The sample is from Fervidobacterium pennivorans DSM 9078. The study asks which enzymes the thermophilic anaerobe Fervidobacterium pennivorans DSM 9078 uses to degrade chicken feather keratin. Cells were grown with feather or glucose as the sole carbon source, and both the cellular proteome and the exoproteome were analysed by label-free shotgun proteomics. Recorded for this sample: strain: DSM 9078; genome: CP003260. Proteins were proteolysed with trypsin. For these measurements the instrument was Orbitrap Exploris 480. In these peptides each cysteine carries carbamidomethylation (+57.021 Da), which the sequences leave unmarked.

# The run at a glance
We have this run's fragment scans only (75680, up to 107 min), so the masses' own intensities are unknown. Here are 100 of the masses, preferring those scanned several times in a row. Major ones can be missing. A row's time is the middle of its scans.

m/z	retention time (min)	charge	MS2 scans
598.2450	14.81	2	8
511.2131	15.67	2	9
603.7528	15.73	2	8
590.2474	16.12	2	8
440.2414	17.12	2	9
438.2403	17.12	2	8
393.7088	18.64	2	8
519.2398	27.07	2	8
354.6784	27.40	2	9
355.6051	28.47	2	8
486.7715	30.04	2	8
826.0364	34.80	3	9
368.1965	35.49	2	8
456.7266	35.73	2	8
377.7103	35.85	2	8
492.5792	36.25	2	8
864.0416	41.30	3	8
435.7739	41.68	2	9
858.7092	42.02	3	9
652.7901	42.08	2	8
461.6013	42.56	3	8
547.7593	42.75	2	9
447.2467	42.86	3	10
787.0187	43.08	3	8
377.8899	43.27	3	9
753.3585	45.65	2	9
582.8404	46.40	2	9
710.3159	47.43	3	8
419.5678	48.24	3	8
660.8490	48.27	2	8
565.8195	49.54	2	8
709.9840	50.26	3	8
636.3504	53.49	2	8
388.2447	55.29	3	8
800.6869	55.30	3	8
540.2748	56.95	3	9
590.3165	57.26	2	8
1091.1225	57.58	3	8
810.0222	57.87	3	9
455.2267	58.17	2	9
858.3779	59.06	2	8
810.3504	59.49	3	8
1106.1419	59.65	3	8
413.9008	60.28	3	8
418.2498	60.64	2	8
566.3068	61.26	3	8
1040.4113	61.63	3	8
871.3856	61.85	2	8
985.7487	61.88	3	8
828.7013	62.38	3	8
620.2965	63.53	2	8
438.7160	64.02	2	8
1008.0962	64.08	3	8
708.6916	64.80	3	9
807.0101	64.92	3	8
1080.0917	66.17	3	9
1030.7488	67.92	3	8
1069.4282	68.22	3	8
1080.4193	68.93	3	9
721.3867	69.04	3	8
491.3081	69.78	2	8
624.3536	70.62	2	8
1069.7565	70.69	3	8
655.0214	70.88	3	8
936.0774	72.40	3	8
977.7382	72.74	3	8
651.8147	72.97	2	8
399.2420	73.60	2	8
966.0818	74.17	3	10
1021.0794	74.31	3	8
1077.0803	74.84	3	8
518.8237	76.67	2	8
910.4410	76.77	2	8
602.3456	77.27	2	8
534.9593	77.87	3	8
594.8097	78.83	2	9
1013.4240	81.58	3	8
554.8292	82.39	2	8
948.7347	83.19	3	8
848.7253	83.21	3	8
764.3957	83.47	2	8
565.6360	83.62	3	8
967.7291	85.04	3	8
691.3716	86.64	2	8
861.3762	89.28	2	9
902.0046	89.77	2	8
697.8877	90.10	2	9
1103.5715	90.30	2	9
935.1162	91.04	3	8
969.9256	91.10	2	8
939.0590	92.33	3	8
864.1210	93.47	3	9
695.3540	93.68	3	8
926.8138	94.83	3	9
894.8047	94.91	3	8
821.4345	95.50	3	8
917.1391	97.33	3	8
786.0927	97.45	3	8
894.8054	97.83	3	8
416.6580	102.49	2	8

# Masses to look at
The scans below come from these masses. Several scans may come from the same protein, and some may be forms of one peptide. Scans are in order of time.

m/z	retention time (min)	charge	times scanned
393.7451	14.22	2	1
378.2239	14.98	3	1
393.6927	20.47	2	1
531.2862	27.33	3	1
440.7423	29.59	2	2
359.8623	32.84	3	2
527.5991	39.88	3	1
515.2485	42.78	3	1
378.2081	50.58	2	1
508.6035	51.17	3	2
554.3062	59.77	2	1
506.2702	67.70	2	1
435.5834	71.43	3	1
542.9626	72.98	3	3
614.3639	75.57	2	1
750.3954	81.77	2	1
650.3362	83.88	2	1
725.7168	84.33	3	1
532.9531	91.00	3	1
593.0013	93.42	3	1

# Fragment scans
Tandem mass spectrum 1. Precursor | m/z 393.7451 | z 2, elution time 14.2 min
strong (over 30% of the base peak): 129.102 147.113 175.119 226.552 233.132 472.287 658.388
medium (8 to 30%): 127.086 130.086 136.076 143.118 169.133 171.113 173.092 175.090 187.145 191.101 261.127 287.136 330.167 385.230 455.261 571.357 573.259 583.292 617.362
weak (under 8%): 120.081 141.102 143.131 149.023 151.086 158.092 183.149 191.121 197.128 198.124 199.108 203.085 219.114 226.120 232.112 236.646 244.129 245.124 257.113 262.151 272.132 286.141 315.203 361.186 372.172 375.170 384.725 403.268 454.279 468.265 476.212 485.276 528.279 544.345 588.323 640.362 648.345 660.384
Interpreted peaks: y1 175.119, y2 262.151, y4 472.287, y4++ 236.646, y5 571.357, y6 658.388, b3 315.203, y1-NH3 158.092, y2-NH3 245.124, y4-H2O 454.279, y4-NH3 455.261, b2-H2O 198.124, b2-NH3 199.108, prec-NH3++ 385.230
Proposed peptides:
1. KSVPLSR [0.99]

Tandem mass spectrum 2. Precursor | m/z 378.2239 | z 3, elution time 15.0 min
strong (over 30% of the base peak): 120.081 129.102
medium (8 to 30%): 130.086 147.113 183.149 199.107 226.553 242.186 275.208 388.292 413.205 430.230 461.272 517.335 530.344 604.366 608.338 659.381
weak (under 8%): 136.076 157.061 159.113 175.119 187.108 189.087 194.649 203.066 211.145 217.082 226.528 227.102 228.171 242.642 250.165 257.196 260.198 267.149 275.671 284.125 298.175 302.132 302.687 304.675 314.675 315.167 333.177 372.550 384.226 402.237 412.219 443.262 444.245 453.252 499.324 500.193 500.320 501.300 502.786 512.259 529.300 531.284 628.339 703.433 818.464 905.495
Interpreted peaks: y1 147.113, y2 275.208, y3 388.292, y3++ 194.649, y4 517.335, y5 604.366, y5++ 302.687, y6 703.433, y7 818.464, y8 905.495, y8++ 453.252, y9++ 502.786, b2 228.171, b4 430.230, b5 529.300, y1-H2O 129.102, y1-NH3 130.086, y2-H2O 257.196, y4-H2O 499.324, y4-H2O++ 250.165, y8-H2O++ 444.245, b2-NH3 211.145, b3-NH3 298.175, b4-H2O 412.219, b4-NH3 413.205, a4 402.237, a5 501.300, prec-NH3+++ 372.550, int(VSD-H2O) 284.125, int(VSD) 302.132
Proposed peptides:
1. KVSDVSELKK [0.99]

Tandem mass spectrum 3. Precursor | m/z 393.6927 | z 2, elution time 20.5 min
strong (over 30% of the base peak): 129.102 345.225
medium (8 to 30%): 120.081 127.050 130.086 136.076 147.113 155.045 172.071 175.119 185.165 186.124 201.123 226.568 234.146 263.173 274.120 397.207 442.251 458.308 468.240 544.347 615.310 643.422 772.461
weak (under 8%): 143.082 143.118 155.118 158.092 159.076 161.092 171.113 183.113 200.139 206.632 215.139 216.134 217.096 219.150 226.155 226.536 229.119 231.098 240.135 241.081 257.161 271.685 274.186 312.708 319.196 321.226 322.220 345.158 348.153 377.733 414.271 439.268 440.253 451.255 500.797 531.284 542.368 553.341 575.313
Interpreted peaks: y1 147.113, y2 234.146, y3 397.207, y4 468.240, y5 615.310, b2 172.071, y1-H2O 129.102, y1-NH3 130.086, y2-H2O 216.134, b2-NH3 155.045, Imm-F 120.081, Imm-Y 136.076
Proposed peptides:
1. GNFAYSK [0.99]

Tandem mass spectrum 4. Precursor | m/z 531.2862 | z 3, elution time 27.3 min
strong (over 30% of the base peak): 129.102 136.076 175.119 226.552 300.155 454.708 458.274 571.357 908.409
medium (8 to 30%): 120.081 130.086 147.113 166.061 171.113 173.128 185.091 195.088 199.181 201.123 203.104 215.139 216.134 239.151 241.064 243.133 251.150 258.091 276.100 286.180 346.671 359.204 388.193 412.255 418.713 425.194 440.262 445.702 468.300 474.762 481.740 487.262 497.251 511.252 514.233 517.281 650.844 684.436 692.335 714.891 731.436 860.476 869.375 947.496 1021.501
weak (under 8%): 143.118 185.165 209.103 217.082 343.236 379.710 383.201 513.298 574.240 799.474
Interpreted peaks: none
Proposed peptides: unknown

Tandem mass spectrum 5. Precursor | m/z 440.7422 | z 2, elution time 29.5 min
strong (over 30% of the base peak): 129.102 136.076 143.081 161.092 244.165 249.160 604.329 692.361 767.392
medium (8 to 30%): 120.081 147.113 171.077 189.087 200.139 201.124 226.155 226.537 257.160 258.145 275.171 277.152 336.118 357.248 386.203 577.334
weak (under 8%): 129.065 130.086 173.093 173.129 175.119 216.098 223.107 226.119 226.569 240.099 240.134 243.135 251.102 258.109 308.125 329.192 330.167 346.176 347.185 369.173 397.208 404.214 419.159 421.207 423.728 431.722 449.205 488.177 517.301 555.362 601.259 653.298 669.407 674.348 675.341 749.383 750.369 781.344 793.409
Interpreted peaks: y1 147.113, y2 275.171, y3 404.214, y4 517.301, y5 604.329, y6 767.392, b2 277.152, y1-H2O 129.102, y1-NH3 130.086, y2-H2O 257.160, y2-NH3 258.145, y3-H2O 386.203, y6-H2O 749.383, y6-NH3 750.369, b3-H2O 346.176, a2 249.160, int(SLE) 330.167, Imm-Y 136.076
Proposed peptides:
1. IYSLEQK [0.99]

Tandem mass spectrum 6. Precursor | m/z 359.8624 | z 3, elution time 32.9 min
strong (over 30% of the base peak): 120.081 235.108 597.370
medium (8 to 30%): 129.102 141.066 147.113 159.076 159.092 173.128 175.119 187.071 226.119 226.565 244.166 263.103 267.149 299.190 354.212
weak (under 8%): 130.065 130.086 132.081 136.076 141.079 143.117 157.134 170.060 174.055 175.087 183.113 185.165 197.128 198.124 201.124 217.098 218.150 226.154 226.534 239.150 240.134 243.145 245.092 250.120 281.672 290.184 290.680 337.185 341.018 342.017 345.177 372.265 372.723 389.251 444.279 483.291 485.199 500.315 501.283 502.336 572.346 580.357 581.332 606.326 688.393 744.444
Interpreted peaks: y1 147.113, y2 244.166, y3 372.265, y4 500.315, y5 597.370, y5++ 299.190, y6 744.444, y6++ 372.723, b2 187.071, y1-H2O 129.102, y1-NH3 130.086, y2-H2O 226.154, y4-NH3 483.291, y5-NH3++ 290.680, a2 159.076, int(PQ-CO) 198.124, int(PQ) 226.119, int(DF-CO) 235.108, int(DF) 263.103, int(PQK) 354.212, int(FPQK) 501.283, Imm-F 120.081
Proposed peptides:
1. ADFFPQKPK [0.99]

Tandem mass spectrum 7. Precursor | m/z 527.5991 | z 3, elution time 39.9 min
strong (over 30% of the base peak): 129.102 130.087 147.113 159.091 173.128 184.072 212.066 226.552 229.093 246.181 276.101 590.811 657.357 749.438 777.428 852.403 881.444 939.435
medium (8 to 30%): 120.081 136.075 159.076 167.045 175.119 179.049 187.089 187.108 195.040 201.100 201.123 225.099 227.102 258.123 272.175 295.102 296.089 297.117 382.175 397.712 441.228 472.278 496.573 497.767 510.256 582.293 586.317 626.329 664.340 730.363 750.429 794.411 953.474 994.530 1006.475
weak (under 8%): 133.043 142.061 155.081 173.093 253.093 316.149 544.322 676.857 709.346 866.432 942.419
Interpreted peaks: y1 147.113, y2 246.181, y4 472.278, y5 586.317, y6 657.357, y7 794.411, y7++ 397.712, y8 881.444, y8++ 441.228, y9 994.530, y9++ 497.767, y10++ 590.811, y11++ 626.329, y12++ 676.857, b2 229.093, y1-H2O 129.102, y1-NH3 130.087, y10-NH3++ 582.293, b2-NH3 212.066, a2 201.100, Imm-W 159.091
Proposed peptides:
1. NNTAWLSHANPEVK [0.99]

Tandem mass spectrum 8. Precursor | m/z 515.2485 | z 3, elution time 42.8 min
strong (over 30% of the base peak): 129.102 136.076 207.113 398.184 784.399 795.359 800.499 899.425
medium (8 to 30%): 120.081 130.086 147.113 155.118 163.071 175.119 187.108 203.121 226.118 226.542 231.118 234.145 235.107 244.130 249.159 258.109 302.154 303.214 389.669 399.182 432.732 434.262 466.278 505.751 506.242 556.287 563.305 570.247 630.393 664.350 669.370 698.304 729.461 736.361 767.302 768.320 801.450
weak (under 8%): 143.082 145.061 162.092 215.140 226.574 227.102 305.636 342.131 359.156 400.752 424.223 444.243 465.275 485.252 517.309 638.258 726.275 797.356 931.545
Interpreted peaks: y1 147.113, y2 234.145, y4 434.262, y5 563.305, y6 664.350, b5 638.258, b6 767.302, y1-H2O 129.102, y1-NH3 130.086, Imm-Y 136.076
Proposed peptides:
1. CKDYAELTESISK [0.90]

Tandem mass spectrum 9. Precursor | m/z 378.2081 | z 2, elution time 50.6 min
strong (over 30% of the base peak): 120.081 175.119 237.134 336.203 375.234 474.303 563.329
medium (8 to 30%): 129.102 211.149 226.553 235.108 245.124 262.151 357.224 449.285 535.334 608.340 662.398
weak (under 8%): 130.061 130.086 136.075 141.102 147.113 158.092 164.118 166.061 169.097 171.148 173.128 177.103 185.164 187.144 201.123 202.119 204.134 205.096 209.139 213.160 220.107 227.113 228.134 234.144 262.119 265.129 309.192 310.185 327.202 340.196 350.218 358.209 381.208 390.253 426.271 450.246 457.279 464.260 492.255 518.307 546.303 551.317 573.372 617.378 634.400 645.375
Interpreted peaks: y1 147.113, y2 234.144, y3 381.208, y5 551.317, y6 608.340, b2 205.096, b3 262.119, y1-H2O 129.102, y1-NH3 130.086, a2 177.103, Imm-F 120.081
Proposed peptides:
1. FGGIFSK [0.99]

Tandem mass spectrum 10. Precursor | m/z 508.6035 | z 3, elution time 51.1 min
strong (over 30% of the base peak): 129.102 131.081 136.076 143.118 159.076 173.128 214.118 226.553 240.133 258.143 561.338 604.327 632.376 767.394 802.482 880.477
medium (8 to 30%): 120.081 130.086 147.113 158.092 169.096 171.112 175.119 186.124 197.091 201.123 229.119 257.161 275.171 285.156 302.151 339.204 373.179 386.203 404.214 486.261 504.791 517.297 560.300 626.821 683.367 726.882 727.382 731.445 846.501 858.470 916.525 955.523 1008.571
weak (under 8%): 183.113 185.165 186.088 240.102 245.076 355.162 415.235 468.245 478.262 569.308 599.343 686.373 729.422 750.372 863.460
Against scan 5, the neutral mass is about 643.32 Da heavier. Recurring here: that scan's y1, y2, y3, y4, y5 and y6.
Interpreted peaks: y1 147.113, y2 275.171, y3 404.214, y4 517.297, y5 604.327, y6 767.394, y7 880.477, y8 1008.571, y8++ 504.791, y9++ 569.308, y10++ 626.821, y11++ 683.367, y12++ 726.882, b2 159.076, y1-H2O 129.102, y1-NH3 130.086, y2-H2O 257.161, y2-NH3 258.143, y3-H2O 386.203, y6-NH3 750.372, y9-H2O++ 560.300, a2 131.081, Imm-Y 136.076, y12++ M+1 727.382
Proposed peptides:
1. ASLDEKIYSLEQK [0.99]
Probable second peptide in the scan: VNAVAPGFIK [z=2] - b2 214.118, b3 285.156, y5 561.338, y6 632.376, y7 731.445, y8 802.482, y9 916.525

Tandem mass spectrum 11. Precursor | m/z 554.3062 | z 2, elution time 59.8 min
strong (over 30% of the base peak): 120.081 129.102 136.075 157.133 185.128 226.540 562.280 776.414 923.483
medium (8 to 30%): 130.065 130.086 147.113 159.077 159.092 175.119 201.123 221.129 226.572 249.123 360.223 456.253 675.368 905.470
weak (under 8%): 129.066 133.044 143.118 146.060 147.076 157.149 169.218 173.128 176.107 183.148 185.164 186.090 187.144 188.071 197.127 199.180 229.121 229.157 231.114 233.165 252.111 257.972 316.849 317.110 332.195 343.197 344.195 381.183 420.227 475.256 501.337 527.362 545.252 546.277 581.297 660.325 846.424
Interpreted peaks: y1 147.113, y3 360.223, y4 475.256, y5 562.280, y6 675.368, y7 776.414, y8 923.483, b2 185.128, b3 332.195, y1-H2O 129.102, y1-NH3 130.086, y2-NH3 229.157, y3-NH3 343.197, y5-NH3 545.252, y8-H2O 905.470, a2 157.133, int(IS-CO) 173.128, int(IS) 201.123, int(FT-CO) 221.129, int(FT-H2O) 231.114, int(FT) 249.123, int(SDN) 317.110, Imm-F 120.081
Proposed peptides:
1. AIFTISDNVK [0.99]

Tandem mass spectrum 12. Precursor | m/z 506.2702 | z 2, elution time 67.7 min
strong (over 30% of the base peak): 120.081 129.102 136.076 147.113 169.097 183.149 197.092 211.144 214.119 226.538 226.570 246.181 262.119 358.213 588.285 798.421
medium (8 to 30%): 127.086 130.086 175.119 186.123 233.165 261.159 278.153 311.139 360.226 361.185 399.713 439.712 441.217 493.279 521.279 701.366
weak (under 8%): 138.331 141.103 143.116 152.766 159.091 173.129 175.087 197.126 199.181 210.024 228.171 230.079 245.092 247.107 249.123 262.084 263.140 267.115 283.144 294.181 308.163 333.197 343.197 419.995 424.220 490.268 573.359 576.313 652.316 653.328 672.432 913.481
Interpreted peaks: y1 147.113, y2 278.153, y3 441.217, y4 588.285, y5 701.366, y6 798.421, y6++ 399.713, b2 214.119, y1-H2O 129.102, y1-NH3 130.086, b2-NH3 197.092, a2 186.123, int(PLF) 358.213, int(LFY) 424.220, int(PLFY) 521.279, int(PLFYM) 652.316, Imm-F 120.081, Imm-Y 136.076
Proposed peptides:
1. VNPLFYMK [0.99]

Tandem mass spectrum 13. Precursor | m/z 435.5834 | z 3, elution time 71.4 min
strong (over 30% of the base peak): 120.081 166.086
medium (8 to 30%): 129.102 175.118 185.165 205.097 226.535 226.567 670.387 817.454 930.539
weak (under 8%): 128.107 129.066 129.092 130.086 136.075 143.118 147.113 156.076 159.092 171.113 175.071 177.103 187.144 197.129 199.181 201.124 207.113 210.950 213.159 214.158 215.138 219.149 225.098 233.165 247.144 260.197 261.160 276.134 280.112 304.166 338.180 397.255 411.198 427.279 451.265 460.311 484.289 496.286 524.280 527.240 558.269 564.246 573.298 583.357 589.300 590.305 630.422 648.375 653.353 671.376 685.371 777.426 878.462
Interpreted peaks: y1 147.113, y2 260.197, y3 397.255, y4 484.289, y5 583.357, y6 670.387, y7 817.454, y8 930.539, b2 129.066, b3 276.134, y1-H2O 129.102, y1-NH3 130.086, int(GFV) 304.166, int(SHI) 338.180, int(SVSH) 411.198, Imm-F 120.081
Proposed peptides:
1. AGFVLFSVSHIK [0.99]

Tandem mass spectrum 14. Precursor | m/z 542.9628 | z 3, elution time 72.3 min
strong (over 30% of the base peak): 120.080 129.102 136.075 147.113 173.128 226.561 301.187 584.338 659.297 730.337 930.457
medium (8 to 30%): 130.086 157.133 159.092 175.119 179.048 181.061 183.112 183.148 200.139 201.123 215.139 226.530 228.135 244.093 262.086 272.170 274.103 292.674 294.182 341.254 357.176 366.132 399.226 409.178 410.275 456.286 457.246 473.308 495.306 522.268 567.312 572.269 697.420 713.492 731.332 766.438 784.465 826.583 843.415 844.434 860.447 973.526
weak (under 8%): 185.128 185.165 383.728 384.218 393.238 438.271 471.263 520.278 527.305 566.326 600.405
Interpreted peaks: y1 147.113, y2 294.182, y3 457.246, y4 572.269, y5 659.297, y6 730.337, y7 843.415, y8 930.457, y9++ 522.268, b3 341.254, b4 456.286, b5 584.338, b5++ 292.674, b6 697.420, b7 784.465, y1-H2O 129.102, y1-NH3 130.086, b4-H2O 438.271, b5-H2O 566.326, b5-NH3 567.312, b7-H2O 766.438, b7-H2O++ 383.728, b7-NH3++ 384.218, int(LA-CO) 157.133, int(IS-CO) 173.128, int(IS-H2O) 183.112, int(LA) 185.128, int(IS) 201.123, int(DQ) 244.093, int(ASD) 274.103, int(IDQ) 357.176, int(SDY) 366.132, Imm-F 120.080, Imm-Y 136.075
Proposed peptides:
1. KVIDQISLASDYFK [0.99]

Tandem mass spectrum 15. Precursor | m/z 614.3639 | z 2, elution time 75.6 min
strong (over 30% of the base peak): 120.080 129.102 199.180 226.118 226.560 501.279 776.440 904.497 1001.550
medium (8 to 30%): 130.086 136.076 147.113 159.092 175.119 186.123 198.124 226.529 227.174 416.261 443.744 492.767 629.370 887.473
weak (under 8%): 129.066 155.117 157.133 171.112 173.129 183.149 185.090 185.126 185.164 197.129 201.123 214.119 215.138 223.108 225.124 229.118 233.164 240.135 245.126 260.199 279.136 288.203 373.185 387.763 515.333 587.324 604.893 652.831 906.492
Interpreted peaks: y1 175.119, y2 288.203, y3 416.261, y4 515.333, y5 629.370, y6 776.440, y7 904.497, y8 1001.550, y8++ 501.279, b2 227.174, y7-NH3 887.473, y8-NH3++ 492.767, a2 199.180, int(NV-CO) 186.123, int(PQ-CO) 198.124, int(NV) 214.119, int(PQ) 226.118, int(PQF) 373.185, Imm-F 120.080
Proposed peptides:
1. LLPQFNVQLR [0.99]

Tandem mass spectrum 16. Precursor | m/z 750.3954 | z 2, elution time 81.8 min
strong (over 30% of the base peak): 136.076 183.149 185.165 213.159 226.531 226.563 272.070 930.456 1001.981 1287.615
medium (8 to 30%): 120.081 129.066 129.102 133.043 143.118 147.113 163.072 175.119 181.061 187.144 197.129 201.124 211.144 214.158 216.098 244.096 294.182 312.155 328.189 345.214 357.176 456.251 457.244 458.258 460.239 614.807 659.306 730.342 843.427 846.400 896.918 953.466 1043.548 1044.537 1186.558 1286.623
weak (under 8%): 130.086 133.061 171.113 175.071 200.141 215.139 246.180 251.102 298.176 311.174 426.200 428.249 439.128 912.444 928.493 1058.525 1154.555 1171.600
Interpreted peaks: y1 147.113, y2 294.182, y3 457.244, y5 659.306, y6 730.342, y7 843.427, y8 930.456, y9 1043.548, y10 1171.600, y11 1286.623, b2 213.159, b3 328.189, b4 456.251, y1-H2O 129.102, y1-NH3 130.086, y8-H2O 912.444, a2 185.165, a4 428.249, int(IDQ) 357.176, Imm-F 120.081, Imm-Y 136.076
Proposed peptides:
1. VIDQISLASDYFK isolated at M+1 [0.99]

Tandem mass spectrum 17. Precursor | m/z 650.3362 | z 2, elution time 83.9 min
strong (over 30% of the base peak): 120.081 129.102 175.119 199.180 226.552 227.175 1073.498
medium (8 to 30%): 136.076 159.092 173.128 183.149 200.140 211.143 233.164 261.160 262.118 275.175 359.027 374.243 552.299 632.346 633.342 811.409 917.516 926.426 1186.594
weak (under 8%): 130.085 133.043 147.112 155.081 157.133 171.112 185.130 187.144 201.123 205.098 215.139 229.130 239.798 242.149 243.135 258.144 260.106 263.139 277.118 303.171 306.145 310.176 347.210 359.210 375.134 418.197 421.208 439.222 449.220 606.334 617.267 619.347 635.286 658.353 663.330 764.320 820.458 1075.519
Interpreted peaks: y1 147.112, y2 310.176, y3 439.222, y4 552.299, y6 811.409, y7 926.426, y8 1073.498, b2 227.175, b3 374.243, y1-H2O 129.102, y1-NH3 130.085, y3-H2O 421.208, y5-NH3 663.330, a2 199.180, int(LE-CO) 215.139, int(LF-CO) 233.164, int(QL) 242.149, int(LE) 243.135, int(MQ) 260.106, int(LF) 261.160, int(DMQ) 375.134, Imm-F 120.081, Imm-Y 136.076
Proposed peptides:
1. ILFDMQLEYK [0.99]

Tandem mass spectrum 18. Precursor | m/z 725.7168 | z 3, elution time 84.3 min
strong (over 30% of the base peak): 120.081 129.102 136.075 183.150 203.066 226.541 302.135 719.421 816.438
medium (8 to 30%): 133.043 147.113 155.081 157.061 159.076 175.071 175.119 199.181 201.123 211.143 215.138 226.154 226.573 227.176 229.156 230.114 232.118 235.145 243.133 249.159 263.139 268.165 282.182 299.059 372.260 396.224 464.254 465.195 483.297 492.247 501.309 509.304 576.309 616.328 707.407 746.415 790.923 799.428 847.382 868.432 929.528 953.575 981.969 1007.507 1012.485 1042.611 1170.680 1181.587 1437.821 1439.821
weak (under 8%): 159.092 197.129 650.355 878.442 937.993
Interpreted peaks: y1 147.113, y3 372.260, y4 501.309, y5 616.328, y7 816.438, y8 929.528, y9 1042.611, y10 1170.680, y13 1437.821, y13++ 719.421, y14++ 799.428, b2 203.066, b3 302.135, b4 465.195, y1-H2O 129.102, y4-H2O 483.297, y14-NH3++ 790.923, a2 175.071, int(PGL) 268.165, int(PGLQ) 396.224, int(PGLQL) 509.304, Imm-C(cam) 133.043, Imm-Y 136.075
Proposed peptides:
1. SDVYLCPGLQLISLDEPKK [0.99]

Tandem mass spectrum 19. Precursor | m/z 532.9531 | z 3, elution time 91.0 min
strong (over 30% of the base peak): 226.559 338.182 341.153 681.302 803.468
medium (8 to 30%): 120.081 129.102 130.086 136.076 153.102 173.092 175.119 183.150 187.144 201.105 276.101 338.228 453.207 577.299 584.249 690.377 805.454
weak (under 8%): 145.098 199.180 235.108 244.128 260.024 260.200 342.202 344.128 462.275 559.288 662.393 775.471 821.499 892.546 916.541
Interpreted peaks: y1 175.119, y2 338.182, y3 453.207, y4 584.249, y5 681.302, y5++ 341.153, b4 462.275, b5 577.299, b6 690.377, b7 803.468, b8 916.541, b5-H2O 559.288, a7 775.471, int(LDL) 342.202, int(PMD) 344.128, Imm-Y 136.076
Proposed peptides:
1. KGYLDLLIPMDYR [0.99]

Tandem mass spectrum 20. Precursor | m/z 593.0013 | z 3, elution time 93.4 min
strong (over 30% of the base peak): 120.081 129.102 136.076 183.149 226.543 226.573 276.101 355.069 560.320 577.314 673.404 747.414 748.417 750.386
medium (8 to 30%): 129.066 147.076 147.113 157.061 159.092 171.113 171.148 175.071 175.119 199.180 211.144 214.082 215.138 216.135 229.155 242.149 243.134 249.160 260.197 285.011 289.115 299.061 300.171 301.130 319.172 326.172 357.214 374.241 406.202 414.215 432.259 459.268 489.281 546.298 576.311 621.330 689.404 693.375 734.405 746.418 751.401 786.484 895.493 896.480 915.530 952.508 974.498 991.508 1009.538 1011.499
Interpreted peaks: y1 147.113, y2 260.197, y3 374.241, y4 560.320, y5 673.404, y6 786.484, y7 915.530, b2 216.135, b5 621.330, b6 734.405, b8 991.508, y1-H2O 129.102, y3-NH3 357.214, b11-H2O++ 693.375, int(IWN) 414.215, Imm-Y 136.076, Imm-W 159.092
Proposed peptides:
1. SKLYELQEIIWNLK [0.99]

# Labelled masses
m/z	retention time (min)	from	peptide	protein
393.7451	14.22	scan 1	KSVPLSR	Glycosyl hydrolase-like 10 domain-containing protein (H9UC85)
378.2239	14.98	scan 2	KVSDVSELKK	Glycosyl hydrolase-like 10 domain-containing protein (H9UC85)
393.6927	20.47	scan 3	GNFAYSK	Glycosyl hydrolase-like 10 domain-containing protein (H9UC85)
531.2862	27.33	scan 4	unknown	-
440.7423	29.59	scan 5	IYSLEQK	Glycosyl hydrolase-like 10 domain-containing protein (H9UC85)
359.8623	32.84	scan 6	ADFFPQKPK	Glycosyl hydrolase-like 10 domain-containing protein (H9UC85)
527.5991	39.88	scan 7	NNTAWLSHANPEVK	Glycosyl hydrolase-like 10 domain-containing protein (H9UC85)
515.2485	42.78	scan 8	CKDYAELTESISK	Glycosyl hydrolase-like 10 domain-containing protein (H9UC85)
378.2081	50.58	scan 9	FGGIFSK	Glycosyl hydrolase-like 10 domain-containing protein (H9UC85)
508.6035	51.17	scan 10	ASLDEKIYSLEQK	Glycosyl hydrolase-like 10 domain-containing protein (H9UC85)
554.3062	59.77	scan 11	AIFTISDNVK	Glycosyl hydrolase-like 10 domain-containing protein (H9UC85)
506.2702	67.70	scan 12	VNPLFYMK	Glycosyl hydrolase-like 10 domain-containing protein (H9UC85)
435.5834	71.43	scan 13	AGFVLFSVSHIK	Glycosyl hydrolase-like 10 domain-containing protein (H9UC85)
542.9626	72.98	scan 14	KVIDQISLASDYFK	Glycosyl hydrolase-like 10 domain-containing protein (H9UC85)
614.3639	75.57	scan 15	LLPQFNVQLR	Glycosyl hydrolase-like 10 domain-containing protein (H9UC85)
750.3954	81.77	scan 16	VIDQISLASDYFK isolated at M+1	Glycosyl hydrolase-like 10 domain-containing protein (H9UC85)
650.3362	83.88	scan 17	ILFDMQLEYK	Glycosyl hydrolase-like 10 domain-containing protein (H9UC85)
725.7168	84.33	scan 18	SDVYLCPGLQLISLDEPKK	Glycosyl hydrolase-like 10 domain-containing protein (H9UC85)
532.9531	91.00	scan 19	KGYLDLLIPMDYR	Glycosyl hydrolase-like 10 domain-containing protein (H9UC85)
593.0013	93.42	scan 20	SKLYELQEIIWNLK	Glycosyl hydrolase-like 10 domain-containing protein (H9UC85)

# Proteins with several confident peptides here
- Scans 1, 2, 3, 5, 6, 7, 8, 9, 10, 11, 12, 13, 14, 15, 16, 17, 18, 19 and 20: 19 peptides of Glycosyl hydrolase-like 10 domain-containing protein (Ferpe_1019, H9UC85). These scans cover residues 122-128, 159-165, 241-261, 272-285, 290-299, 311-320, 430-450, 565-577, 585-638, 703-725 and 755-763 of its 967 residues.